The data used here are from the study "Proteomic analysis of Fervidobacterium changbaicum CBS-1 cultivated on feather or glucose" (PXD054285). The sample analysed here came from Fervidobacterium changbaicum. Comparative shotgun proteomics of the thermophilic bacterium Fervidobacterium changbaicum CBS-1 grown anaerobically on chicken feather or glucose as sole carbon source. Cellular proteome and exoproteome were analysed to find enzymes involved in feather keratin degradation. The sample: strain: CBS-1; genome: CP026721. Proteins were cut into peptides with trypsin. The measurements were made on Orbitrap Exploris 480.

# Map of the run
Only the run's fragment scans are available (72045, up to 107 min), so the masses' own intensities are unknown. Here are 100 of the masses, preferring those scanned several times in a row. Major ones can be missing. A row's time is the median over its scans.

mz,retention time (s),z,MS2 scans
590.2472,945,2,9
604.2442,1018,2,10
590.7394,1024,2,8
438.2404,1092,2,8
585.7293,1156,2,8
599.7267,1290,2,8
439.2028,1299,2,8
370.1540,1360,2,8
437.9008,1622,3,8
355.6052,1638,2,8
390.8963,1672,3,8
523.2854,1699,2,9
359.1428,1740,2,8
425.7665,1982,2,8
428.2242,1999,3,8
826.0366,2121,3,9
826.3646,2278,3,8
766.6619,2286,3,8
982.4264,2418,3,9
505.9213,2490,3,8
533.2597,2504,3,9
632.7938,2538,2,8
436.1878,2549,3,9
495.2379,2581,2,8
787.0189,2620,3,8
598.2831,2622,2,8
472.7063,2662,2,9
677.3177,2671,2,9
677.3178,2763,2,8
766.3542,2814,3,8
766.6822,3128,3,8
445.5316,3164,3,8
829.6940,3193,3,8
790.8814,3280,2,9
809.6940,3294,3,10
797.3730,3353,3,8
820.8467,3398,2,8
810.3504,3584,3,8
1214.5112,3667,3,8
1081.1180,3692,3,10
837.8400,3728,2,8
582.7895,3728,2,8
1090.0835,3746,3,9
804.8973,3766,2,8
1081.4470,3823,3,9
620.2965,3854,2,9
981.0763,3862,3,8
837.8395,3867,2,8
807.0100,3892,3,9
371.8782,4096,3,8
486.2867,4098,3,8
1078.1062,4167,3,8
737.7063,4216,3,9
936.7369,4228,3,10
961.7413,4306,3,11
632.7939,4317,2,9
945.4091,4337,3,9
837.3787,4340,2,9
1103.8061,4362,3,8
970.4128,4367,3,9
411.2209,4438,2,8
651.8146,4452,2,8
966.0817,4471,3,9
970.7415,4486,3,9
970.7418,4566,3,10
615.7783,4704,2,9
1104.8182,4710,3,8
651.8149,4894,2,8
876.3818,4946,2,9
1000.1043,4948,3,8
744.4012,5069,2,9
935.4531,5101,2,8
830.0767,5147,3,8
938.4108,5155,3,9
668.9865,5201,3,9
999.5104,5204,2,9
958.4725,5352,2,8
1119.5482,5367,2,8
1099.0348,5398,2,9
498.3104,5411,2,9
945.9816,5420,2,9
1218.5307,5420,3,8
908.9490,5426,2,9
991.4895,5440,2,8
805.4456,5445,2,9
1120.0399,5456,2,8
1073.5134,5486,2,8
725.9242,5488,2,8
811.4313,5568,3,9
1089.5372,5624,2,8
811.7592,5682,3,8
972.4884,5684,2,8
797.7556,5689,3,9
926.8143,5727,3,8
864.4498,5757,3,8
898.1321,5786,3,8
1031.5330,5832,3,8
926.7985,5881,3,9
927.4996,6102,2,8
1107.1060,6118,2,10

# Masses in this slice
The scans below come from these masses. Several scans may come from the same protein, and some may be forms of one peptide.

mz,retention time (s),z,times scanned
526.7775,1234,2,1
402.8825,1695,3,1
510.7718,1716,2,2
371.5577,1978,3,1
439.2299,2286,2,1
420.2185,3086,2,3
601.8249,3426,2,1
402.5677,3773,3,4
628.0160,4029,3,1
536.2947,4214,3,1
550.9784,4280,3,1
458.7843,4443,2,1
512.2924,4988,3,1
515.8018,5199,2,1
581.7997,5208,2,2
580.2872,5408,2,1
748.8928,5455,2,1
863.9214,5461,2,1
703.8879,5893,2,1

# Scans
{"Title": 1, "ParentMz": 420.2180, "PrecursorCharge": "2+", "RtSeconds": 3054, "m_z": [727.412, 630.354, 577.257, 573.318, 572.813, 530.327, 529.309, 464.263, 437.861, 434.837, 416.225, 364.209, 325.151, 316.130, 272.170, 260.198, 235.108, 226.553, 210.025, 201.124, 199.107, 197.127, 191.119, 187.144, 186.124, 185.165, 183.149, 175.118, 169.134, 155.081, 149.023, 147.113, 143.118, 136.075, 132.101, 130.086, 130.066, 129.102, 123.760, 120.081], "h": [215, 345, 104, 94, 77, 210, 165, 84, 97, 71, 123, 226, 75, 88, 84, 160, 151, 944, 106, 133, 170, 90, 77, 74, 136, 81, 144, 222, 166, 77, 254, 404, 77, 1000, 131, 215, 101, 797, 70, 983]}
Peak labels: none made
First choice: unknown

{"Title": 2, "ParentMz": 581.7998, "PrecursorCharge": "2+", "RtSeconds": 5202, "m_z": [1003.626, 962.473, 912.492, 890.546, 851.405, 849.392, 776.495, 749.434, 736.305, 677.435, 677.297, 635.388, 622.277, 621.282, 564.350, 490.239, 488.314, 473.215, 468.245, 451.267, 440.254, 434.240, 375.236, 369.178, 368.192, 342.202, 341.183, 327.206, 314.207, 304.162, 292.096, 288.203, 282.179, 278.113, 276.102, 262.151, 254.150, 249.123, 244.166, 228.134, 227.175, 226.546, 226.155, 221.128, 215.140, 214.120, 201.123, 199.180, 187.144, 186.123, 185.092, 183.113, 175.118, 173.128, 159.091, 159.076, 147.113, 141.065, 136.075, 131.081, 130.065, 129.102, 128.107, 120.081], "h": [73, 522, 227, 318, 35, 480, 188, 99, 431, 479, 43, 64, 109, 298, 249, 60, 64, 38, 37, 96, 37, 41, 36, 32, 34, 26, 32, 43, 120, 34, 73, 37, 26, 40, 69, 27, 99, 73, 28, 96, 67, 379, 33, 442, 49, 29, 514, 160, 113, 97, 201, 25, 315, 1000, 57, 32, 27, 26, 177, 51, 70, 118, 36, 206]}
Peak labels:
- 175.118: y1 +R
- 304.162: y2 +E
- 490.239: y3 +W
- 621.282: y4 +M
- 736.305: y5 +D
- 849.392: y6 +L
- 962.473: y7 +I
- 201.123: b2 +SI
- 314.207: b3 +I
- 473.215: y3-NH3
- 183.113: b2-H2O
- 173.128: a2
- 199.180: II-CO internal
- 227.175: II internal
- 342.202: ILD internal
- 159.091: imm. W
First choice: SIILDMWER
Reliability: high
Further peaks fit a co-eluting peptide: GTLNVILYLR/2 at m/z 581.35, with b2 159.076, y2 288.203, y3 451.267, y4 564.350, y5 677.435, y7 890.546, y8 1003.626

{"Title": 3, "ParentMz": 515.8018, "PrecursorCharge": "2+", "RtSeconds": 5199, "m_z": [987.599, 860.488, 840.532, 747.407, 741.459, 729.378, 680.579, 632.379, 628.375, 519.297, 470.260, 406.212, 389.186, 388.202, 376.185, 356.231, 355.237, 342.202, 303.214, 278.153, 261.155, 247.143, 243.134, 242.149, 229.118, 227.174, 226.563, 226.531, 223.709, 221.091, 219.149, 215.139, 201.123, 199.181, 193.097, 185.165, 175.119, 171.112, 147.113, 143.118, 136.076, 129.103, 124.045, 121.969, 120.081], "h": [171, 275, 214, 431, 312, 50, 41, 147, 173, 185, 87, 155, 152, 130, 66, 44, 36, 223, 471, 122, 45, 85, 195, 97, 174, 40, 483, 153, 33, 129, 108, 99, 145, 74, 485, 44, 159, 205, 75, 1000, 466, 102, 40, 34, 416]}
Peak labels:
- 147.113: y1 +K
- 278.153: y2 +M
- 406.212: y3 +Q
- 519.297: y4 +I
- 632.379: y5 +L
- 747.407: y6 +D
- 860.488: y7 +I
- 171.112: b2 +GI
- 129.103: y1-H2O
- 388.202: y3-H2O
- 389.186: y3-NH3
- 143.118: a2
- 342.202: IID internal
- 470.260: DLIQ internal
First choice: GIIDLIQMK
Reliability: high

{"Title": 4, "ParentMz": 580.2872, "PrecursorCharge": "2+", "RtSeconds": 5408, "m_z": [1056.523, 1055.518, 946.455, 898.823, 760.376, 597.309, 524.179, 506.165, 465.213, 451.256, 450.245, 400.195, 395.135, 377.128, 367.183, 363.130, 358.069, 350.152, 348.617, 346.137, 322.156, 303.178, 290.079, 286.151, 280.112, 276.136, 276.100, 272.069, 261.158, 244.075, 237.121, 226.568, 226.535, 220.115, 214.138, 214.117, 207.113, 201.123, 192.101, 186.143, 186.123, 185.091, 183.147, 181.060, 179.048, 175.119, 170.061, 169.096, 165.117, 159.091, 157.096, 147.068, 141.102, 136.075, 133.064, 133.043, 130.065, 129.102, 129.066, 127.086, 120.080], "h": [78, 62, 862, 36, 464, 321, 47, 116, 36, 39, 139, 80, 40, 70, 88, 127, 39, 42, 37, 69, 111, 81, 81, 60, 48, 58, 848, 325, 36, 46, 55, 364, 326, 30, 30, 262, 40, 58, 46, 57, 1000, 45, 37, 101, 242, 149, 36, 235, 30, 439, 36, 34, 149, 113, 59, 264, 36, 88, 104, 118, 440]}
Peak labels:
- 175.119: y1 +R
- 303.178: y3 +GA
- 450.245: y4 +F
- 597.309: y5 +F
- 760.376: y6 +Y
- 946.455: y7 +W
- 214.117: b2 +NV
- 400.195: b3 +W
- 286.151: y3-NH3
- 465.213: y7-NH3^2
- 186.123: a2
- 129.066: GA internal
- 276.136: FGA internal
- 120.080: imm. F
- 136.075: imm. Y
- 159.091: imm. W
First choice: NVWYFFGAR
Reliability: high

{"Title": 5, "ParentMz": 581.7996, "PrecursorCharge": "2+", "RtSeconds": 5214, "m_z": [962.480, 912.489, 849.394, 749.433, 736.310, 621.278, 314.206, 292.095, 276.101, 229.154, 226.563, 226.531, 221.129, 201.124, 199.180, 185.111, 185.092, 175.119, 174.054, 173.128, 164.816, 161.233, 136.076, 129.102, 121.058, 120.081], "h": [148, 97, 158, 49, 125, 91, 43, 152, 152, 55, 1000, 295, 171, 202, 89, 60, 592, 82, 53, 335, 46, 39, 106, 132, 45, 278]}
The same precursor as scan 2 and at about the same time. The peaks in common include scan 2's b2, b3, y1, y4, y5, y6 and y7.
Peak labels:
- 175.119: y1 +R
- 621.278: y4 +MWE
- 736.310: y5 +D
- 849.394: y6 +L
- 962.480: y7 +I
- 201.124: b2 +SI
- 314.206: b3 +I
- 173.128: a2
First choice: SIILDMWER
Reliability: high

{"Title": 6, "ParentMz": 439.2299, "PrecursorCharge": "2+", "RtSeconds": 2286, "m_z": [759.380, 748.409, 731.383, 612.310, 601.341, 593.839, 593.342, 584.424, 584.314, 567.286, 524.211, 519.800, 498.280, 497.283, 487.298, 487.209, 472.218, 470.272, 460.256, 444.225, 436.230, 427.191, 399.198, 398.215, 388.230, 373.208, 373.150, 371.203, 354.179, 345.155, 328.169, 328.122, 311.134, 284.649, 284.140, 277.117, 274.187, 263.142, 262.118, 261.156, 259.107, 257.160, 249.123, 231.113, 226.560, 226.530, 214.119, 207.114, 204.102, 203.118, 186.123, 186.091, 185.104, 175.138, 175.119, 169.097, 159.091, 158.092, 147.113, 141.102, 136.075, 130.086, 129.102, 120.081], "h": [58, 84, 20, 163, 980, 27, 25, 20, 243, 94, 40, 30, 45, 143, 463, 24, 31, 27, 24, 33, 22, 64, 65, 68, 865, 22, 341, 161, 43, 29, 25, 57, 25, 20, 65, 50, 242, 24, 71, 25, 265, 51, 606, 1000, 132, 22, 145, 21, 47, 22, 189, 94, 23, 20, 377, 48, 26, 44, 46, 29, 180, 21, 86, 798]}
Peak labels:
- 175.119: y1 +R
- 274.187: y2 +V
- 388.230: y3 +N
- 487.298: y4 +V
- 601.341: y5 +N
- 748.409: y6 +F
- 277.117: b2 +EF
- 158.092: y1-NH3
- 257.160: y2-NH3
- 371.203: y3-NH3
- 470.272: y4-NH3
- 584.314: y5-NH3
- 731.383: y6-NH3
- 259.107: b2-H2O
- 373.150: b3-H2O
- 472.218: b4-H2O
- 249.123: a2
- 186.123: NV-CO internal
- 214.119: NV internal
- 262.118: FN internal
- 120.081: imm. F
First choice: EFNVNVR
Reliability: high

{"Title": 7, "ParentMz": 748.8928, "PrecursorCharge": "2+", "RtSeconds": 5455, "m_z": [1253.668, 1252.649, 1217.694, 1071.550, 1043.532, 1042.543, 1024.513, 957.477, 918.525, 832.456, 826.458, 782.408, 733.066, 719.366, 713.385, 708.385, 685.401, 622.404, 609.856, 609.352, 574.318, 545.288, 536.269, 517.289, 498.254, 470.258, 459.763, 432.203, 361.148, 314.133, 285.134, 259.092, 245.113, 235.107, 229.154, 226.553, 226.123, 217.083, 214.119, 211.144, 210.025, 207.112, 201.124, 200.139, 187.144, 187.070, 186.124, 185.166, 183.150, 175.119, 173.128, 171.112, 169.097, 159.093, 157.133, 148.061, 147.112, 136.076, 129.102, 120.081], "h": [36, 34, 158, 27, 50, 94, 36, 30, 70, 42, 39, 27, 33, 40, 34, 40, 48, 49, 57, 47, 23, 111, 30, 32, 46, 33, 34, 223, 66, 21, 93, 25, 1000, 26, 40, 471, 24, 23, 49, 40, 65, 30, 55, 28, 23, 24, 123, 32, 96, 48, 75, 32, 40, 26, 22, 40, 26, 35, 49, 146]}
Peak labels:
- 148.061: y1 +E
- 245.113: y2 +P
- 285.134: b2 +FH
- 432.203: b3 +F
- 545.288: b4 +I
- 713.385: b6 +PA
- 826.458: b7 +L
- 1042.543: b9 +SE
- 1024.513: b9-H2O
- 517.289: a4
- 169.097: PA internal
- 173.128: LS-CO internal
- 183.150: IP-CO internal
- 201.124: LS internal
- 211.144: IP internal
- 217.083: SE internal
- 314.133: SEP internal
- 498.254: PALSE internal
- 120.081: imm. F
First choice: FHFIPALSEPLPE
Reliability: high

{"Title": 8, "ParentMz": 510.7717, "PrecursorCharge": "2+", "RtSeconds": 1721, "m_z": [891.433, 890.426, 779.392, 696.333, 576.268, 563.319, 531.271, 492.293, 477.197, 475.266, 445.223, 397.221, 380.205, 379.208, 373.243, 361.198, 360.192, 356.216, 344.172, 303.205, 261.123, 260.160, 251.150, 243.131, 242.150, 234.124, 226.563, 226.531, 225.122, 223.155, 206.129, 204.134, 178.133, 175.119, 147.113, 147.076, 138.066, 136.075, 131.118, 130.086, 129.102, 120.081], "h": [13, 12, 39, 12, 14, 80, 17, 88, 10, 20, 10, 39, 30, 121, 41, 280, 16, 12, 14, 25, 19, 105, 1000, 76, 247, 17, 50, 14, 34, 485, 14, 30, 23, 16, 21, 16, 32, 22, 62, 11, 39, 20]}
Peak labels:
- 147.113: y1 +K
- 204.134: y2 +G
- 303.205: y3 +V
- 563.319: y5 +PY
- 779.392: y7 +TD
- 242.150: b2 +IQ
- 129.102: y1-H2O
- 130.086: y1-NH3
- 890.426: y8-NH3
- 445.223: y8-H2O^2
- 225.122: b2-NH3
- 136.075: imm. Y
- 891.433: y8-NH3 isotope
First choice: IQTDPYVGK
Reliability: high

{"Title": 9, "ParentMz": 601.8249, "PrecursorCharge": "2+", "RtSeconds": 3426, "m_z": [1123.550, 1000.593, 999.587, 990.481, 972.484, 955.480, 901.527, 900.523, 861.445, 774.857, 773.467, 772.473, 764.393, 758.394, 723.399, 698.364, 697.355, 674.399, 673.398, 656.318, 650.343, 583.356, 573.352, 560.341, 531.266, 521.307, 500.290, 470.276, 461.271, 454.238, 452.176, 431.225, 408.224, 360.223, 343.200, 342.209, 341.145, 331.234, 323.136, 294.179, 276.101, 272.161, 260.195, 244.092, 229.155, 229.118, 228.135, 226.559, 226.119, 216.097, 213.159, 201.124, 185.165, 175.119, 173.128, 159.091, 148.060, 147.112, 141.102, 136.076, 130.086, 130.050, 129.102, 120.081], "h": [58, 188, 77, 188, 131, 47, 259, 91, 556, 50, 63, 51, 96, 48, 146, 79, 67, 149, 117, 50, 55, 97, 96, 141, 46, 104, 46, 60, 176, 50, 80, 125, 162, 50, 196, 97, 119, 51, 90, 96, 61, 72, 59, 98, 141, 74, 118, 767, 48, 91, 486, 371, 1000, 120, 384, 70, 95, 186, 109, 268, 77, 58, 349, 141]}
Peak labels:
- 147.112: y1 +K
- 294.179: y2 +F
- 408.224: y3 +N
- 521.307: y4 +I
- 650.343: y5 +E
- 764.393: y6 +N
- 861.445: y7 +P
- 431.225: y7^2
- 990.481: y8 +E
- 213.159: b2 +LV
- 129.102: y1-H2O
- 130.086: y1-NH3
- 972.484: y8-H2O
- 185.165: a2
- 323.136: EPN-H2O internal
- 341.145: EPN internal
- 120.081: imm. F
First choice: LVEPNEINFK
Reliability: high

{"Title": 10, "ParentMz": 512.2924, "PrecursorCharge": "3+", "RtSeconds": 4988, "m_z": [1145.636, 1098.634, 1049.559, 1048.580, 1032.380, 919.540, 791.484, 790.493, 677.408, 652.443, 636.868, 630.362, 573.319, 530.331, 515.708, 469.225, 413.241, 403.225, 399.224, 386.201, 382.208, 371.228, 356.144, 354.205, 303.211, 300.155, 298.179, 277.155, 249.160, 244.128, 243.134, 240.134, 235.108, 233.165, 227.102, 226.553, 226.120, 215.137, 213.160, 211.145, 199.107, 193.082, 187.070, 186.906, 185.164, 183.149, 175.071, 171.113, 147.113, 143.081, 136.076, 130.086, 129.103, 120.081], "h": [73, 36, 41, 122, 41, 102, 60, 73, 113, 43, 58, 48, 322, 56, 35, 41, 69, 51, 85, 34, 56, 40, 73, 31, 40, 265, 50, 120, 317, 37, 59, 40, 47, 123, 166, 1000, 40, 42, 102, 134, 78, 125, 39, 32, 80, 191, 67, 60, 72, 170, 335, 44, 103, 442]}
Peak labels:
- 147.113: y1 +K
- 303.211: y2 +R
- 530.331: y4 +NI
- 677.408: y5 +F
- 790.493: y6 +L
- 919.540: y7 +E
- 1048.580: y8 +E
- 1145.636: y9 +P
- 573.319: y9^2
- 277.155: b2 +IY
- 129.103: y1-H2O
- 130.086: y1-NH3
- 249.160: a2
- 356.144: PEE internal
- 120.081: imm. F
- 136.076: imm. Y
First choice: IYLPEELFNIRK
Reliability: high

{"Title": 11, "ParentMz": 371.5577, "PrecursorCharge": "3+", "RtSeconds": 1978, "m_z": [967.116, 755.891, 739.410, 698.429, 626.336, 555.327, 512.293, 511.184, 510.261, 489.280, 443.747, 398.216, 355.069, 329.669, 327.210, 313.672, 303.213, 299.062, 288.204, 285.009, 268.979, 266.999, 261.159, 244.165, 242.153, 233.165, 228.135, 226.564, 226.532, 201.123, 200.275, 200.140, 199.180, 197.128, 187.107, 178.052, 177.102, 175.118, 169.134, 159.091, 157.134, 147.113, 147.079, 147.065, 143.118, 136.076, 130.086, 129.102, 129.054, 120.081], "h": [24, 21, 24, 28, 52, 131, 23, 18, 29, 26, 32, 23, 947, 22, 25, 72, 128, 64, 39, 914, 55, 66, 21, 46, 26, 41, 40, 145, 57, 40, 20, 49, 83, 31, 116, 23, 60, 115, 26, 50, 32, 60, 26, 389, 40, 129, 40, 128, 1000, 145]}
Peak labels:
- 175.118: y1 +R
- 303.213: y2 +K
- 489.280: y4 +AD
- 626.336: y5 +H
- 313.672: y5^2
- 739.410: y6 +L
- 443.747: y7^2 +F
- 199.180: a2
- 120.081: imm. F
First choice: LIFLHADKR
Reliability: fairly high

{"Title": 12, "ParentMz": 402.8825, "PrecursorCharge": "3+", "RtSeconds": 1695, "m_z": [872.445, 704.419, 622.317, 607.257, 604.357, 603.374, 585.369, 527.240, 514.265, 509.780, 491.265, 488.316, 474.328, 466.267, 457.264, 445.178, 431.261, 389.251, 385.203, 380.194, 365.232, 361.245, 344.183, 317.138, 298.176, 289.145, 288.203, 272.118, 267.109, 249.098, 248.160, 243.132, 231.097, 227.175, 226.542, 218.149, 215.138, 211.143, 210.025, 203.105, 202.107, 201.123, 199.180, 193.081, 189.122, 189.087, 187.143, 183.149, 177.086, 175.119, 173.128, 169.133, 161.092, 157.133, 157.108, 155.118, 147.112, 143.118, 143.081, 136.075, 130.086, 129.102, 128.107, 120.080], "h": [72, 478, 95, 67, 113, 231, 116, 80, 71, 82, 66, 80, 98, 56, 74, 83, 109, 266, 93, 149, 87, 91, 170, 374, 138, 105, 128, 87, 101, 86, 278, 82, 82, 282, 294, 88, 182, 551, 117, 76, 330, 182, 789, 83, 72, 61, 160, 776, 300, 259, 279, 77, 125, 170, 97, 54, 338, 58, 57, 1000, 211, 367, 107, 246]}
Peak labels: none made
First choice: no reliable match

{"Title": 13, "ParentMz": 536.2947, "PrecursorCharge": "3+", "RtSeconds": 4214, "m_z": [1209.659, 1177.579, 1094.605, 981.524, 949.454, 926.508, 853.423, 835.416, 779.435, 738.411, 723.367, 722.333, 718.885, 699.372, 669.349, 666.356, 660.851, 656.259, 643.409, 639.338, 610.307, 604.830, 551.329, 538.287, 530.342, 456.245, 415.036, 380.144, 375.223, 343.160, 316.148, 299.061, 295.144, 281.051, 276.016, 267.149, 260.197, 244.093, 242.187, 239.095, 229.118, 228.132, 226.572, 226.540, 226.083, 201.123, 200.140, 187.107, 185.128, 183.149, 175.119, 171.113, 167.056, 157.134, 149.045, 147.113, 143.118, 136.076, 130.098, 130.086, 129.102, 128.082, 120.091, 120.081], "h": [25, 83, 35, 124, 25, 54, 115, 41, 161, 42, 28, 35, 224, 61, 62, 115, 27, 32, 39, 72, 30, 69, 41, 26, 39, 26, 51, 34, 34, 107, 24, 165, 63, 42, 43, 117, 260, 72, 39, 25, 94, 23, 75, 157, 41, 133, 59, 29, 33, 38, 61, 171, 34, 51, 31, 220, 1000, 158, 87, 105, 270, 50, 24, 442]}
Peak labels:
- 147.113: y1 +K
- 260.197: y2 +I
- 375.223: y3 +D
- 538.287: y4 +Y
- 639.338: y5 +T
- 738.411: y6 +V
- 853.423: y7 +D
- 981.524: y8 +K
- 1094.605: y9 +L
- 604.830: y10^2 +N
- 669.349: y11^2 +E
- 718.885: y12^2 +V
- 171.113: b2 +GI
- 129.102: y1-H2O
- 130.086: y1-NH3
- 835.416: y7-H2O
- 143.118: a2
- 242.187: a3
- 200.140: NL-CO internal
- 201.123: VT internal
- 226.083: EN-H2O internal
- 228.132: NL internal
- 229.118: VE internal
- 244.093: EN internal
- 316.148: DVT internal
- 343.160: VEN internal
- 380.144: TYD internal
- 456.245: IVEN internal
- 136.076: imm. Y
First choice: GIVENLKDVTYDIK
Reliability: high

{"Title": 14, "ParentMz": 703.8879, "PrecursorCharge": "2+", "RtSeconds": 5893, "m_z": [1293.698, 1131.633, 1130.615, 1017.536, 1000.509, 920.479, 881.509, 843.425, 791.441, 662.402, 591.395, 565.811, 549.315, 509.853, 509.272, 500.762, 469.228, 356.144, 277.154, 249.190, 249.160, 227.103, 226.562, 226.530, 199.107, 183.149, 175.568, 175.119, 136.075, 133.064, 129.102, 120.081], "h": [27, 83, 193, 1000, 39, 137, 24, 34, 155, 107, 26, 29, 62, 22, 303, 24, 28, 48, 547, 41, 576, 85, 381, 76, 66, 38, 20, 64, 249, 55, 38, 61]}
Compared with scan 10, this peptide measures about 128.09 Da lighter. The peaks in common include that scan's b2. Moved by the same mass: that scan's y2 to 175.119 (y1 here), y5 to 549.315 (y4 here), y6 to 662.402 (y5 here), y7 to 791.441 (y6 here), y8 to 920.479 (y7 here).
Peak labels:
- 175.119: y1 +R
- 549.315: y4 +FNI
- 662.402: y5 +L
- 791.441: y6 +E
- 920.479: y7 +E
- 1017.536: y8 +P
- 509.272: y8^2
- 1130.615: y9 +L
- 565.811: y9^2
- 1293.698: y10 +Y
- 277.154: b2 +IY
- 1000.509: y8-NH3
- 500.762: y8-NH3^2
- 249.160: a2
- 199.107: PE-CO internal
- 227.103: PE internal
- 356.144: PEE internal
- 469.228: LPEE internal
- 120.081: imm. F
- 136.075: imm. Y
First choice: IYLPEELFNIR
Reliability: high

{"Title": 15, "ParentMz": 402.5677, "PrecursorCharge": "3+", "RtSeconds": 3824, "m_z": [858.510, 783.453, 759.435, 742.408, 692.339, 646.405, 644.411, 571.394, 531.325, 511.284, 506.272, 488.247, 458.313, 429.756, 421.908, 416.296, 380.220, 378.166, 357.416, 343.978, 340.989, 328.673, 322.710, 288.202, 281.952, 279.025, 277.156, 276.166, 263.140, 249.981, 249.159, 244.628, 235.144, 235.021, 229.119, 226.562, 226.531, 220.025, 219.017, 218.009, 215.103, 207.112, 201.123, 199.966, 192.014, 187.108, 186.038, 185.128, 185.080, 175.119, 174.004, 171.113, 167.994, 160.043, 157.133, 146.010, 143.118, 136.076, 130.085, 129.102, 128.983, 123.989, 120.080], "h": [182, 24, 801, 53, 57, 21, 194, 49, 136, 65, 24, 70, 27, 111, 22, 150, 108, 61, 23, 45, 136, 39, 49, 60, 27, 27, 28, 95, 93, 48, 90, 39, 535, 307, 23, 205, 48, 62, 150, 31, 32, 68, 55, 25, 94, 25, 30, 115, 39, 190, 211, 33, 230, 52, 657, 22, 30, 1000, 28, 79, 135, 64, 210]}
Peak labels:
- 175.119: y1 +R
- 288.202: y2 +L
- 416.296: y3 +K
- 531.325: y4 +D
- 644.411: y5 +L
- 322.710: y5^2
- 759.435: y6 +D
- 380.220: y6^2
- 858.510: y7 +V
- 429.756: y7^2
- 511.284: y8^2 +Y
- 185.128: b2 +AL
- 742.408: y6-NH3
- 157.133: a2
- 187.108: VD-CO internal
- 201.123: DL-CO internal
- 215.103: VD internal
- 229.119: DL internal
- 235.144: YV-CO internal
- 249.159: LY-CO internal
- 263.140: YV internal
- 277.156: LY internal
- 378.166: YVD internal
- 136.076: imm. Y
First choice: ALYVDLDKLR
Reliability: high

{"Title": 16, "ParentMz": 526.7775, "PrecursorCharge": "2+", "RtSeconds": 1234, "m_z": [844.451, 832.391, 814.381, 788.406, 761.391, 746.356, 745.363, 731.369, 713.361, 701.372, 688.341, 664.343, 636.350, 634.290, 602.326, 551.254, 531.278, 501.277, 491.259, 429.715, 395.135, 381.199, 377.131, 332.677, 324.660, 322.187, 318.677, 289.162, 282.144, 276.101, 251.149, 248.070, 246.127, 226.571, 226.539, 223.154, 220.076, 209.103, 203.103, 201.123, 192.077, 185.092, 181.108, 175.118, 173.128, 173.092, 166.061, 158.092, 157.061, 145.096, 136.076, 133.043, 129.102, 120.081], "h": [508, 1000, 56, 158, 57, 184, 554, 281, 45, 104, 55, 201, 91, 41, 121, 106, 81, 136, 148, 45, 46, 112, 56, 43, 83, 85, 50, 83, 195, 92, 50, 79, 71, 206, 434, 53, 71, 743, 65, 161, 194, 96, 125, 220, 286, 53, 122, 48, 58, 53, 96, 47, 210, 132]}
Peak labels:
- 175.118: y1 +R
- 289.162: y2 +N
- 602.326: y5 +ALE
- 731.369: y6 +E
- 844.451: y7 +I
- 491.259: y8^2 +H
- 209.103: b2 +AH
- 322.187: b3 +I
- 158.092: y1-NH3
- 713.361: y6-H2O
- 181.108: a2
First choice: AHIEALENR
Reliability: high

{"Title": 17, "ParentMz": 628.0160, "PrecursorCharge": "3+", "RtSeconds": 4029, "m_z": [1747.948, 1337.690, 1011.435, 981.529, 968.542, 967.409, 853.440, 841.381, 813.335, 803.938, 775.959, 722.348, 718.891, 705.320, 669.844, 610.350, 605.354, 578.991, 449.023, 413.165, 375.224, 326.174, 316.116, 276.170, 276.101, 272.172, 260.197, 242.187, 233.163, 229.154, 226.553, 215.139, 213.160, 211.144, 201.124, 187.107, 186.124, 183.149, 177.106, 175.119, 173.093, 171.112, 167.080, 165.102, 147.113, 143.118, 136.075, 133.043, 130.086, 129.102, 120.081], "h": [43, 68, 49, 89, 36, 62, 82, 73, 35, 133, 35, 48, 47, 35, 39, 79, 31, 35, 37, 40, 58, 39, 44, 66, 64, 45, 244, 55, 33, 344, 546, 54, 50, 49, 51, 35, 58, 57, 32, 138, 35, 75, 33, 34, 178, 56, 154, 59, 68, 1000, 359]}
Relative to scan 13, the neutral mass is about 275.16 Da heavier. Recurring here: scan 13's y1, y2, y3, y8 and y12^2.
Peak labels:
- 147.113: y1 +K
- 260.197: y2 +I
- 375.224: y3 +D
- 981.529: y8
- 1337.690: y11 +ENL
- 718.891: y12^2 +V
- 803.938: y14^2 +GI
- 578.991: y15^3 +K
- 276.170: b2 +FK
- 129.102: y1-H2O
- 130.086: y1-NH3
- 242.187: y2-H2O
- 120.081: imm. F
- 136.075: imm. Y
First choice: FKGIVENLKDVTYDIK
Reliability: high

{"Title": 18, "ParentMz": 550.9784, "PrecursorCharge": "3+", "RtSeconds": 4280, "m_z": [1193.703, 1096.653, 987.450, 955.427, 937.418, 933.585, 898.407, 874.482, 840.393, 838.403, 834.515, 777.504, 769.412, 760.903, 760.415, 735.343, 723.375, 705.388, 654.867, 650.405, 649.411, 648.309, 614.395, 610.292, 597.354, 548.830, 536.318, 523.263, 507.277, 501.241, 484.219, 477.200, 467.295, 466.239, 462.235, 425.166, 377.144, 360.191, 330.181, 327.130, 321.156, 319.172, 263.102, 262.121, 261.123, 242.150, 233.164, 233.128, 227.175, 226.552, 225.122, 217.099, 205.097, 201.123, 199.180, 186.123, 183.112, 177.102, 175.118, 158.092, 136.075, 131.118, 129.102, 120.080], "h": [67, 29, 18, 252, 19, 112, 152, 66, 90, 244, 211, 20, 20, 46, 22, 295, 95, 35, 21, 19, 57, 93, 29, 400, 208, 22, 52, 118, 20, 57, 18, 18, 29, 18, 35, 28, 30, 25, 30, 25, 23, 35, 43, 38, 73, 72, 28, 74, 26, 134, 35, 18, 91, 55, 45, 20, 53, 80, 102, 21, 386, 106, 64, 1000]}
Against scan 8, the neutral mass is about 630.38 Da heavier. Shared peaks include scan 8's b2. Shifted by that mass: that scan's y1 to 777.504 (y6 here), y2 to 834.515 (y7 here), y3 to 933.585 (y8 here), y5 to 1193.703 (y10 here).
Peak labels:
- 175.118: y1 +R
- 536.318: y4 +TFL
- 649.411: y5 +L
- 777.504: y6 +K
- 834.515: y7 +G
- 933.585: y8 +V
- 467.295: y8^2
- 1096.653: y9 +Y
- 548.830: y9^2
- 1193.703: y10 +P
- 597.354: y10^2
- 654.867: y11^2 +D
- 705.388: y12^2 +T
- 769.412: y13^2 +Q
- 242.150: b2 +IQ
- 158.092: y1-NH3
- 760.415: y13-H2O^2
- 760.903: y13-NH3^2
- 225.122: b2-NH3
- 186.123: GK internal
- 233.128: PY-CO internal
- 261.123: PY internal
- 360.191: PYV internal
- 477.200: TDPY internal
- 120.080: imm. F
- 136.075: imm. Y
First choice: IQTDPYVGKLTFLR
Reliability: high

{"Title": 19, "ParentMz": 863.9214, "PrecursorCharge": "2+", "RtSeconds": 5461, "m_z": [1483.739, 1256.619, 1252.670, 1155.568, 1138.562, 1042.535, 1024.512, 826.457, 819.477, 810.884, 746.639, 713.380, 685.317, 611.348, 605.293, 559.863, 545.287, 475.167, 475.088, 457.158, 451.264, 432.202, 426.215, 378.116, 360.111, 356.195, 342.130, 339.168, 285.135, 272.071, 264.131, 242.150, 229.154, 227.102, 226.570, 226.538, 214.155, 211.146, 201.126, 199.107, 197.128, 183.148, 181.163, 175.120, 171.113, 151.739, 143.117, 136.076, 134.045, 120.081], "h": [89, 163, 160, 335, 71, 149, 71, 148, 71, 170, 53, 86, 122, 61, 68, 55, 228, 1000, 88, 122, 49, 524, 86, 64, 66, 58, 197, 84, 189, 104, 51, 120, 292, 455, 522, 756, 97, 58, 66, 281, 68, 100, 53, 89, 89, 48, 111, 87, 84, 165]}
Against scan 7, the neutral mass is about 230.06 Da heavier. The peaks in common include that scan's b2, b3, b4, b6, b7 and b9. Shifted by that mass: that scan's y1 to 378.116 (y3 here), y2 to 475.167 (y4 here).
Peak labels:
- 134.045: y1 +D
- 378.116: y3 +ED
- 475.167: y4 +P
- 285.135: b2 +FH
- 432.202: b3 +F
- 545.287: b4 +I
- 713.380: b6 +PA
- 826.457: b7 +L
- 1042.535: b9 +SE
- 1252.670: b11 +PL
- 360.111: y3-H2O
- 457.158: y4-H2O
- 1024.512: b9-H2O
- 342.130: PED internal
- 120.081: imm. F
First choice: FHFIPALSEPLPEDD
Reliability: high

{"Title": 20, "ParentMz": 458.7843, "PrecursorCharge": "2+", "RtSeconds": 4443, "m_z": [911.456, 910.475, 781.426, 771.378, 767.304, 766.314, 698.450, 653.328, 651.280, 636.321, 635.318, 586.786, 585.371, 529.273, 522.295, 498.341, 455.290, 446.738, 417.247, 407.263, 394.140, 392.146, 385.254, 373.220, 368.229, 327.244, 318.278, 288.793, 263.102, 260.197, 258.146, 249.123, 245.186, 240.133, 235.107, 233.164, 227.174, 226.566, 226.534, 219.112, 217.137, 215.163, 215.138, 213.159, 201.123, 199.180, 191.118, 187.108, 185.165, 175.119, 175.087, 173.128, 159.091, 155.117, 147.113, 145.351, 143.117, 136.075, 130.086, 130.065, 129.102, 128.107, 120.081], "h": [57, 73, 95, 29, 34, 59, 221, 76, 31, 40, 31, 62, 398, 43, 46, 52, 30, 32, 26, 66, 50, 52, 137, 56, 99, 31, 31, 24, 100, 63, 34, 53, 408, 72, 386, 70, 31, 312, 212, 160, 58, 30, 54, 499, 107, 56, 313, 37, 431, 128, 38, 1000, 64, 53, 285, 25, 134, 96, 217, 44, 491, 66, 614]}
Peak labels:
- 175.119: y1 +R
- 385.254: y3 +PI
- 498.341: y4 +I
- 585.371: y5 +S
- 698.450: y6 +I
- 219.112: b2 +AF
- 368.229: y3-NH3
- 191.118: a2
- 120.081: imm. F
First choice: AFISIPIR
Reliability: medium

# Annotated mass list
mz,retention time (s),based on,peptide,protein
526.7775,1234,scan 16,AHIEALENR,fusA
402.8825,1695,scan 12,unlabelled,-
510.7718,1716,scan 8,IQTDPYVGK,fusA
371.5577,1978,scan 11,LIFLHADKR,fusA
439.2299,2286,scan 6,EFNVNVR,fusA
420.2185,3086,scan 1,unlabelled,-
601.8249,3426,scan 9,LVEPNEINFK,Oxidoreductase (A0ABX5QQ87)
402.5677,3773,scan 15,ALYVDLDKLR,fusA
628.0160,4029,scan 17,FKGIVENLKDVTYDIK,Oxidoreductase (A0ABX5QQ87)
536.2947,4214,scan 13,GIVENLKDVTYDIK,Oxidoreductase (A0ABX5QQ87)
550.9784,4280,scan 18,IQTDPYVGKLTFLR,fusA
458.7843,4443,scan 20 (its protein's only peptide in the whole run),AFISIPIR (uncertain),"GGDEF domain-containing protein (A0ABX5QS22), if the peptide is right (rests on one peptide)"
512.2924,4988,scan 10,IYLPEELFNIRK,Oxidoreductase (A0ABX5QQ87)
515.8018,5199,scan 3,GIIDLIQMK,fusA
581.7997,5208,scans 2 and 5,SIILDMWER,Oxidoreductase (A0ABX5QQ87)
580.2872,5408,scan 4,NVWYFFGAR,Oxidoreductase (A0ABX5QQ87)
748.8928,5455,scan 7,FHFIPALSEPLPE,Oxidoreductase (A0ABX5QQ87)
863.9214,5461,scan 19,FHFIPALSEPLPEDD,Oxidoreductase (A0ABX5QQ87)
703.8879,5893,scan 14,IYLPEELFNIR,Oxidoreductase (A0ABX5QQ87)

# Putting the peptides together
- Scans 2, 4, 5, 7, 9, 10, 13, 14, 17 and 19: 9 peptides of Oxidoreductase (CBS1_01460, A0ABX5QQ87). These scans cover residues 119-146, 152-161, 254-262, 268-276 and 297-311 of its 369 residues.
- Scans 3, 6, 8, 11, 15, 16 and 18: 7 peptides of Elongation factor G (fusA, A0ABX5QRR3). These scans cover residues 6-15, 178-186, 318-331, 357-365, 470-476 and 630-638 of its 692 residues.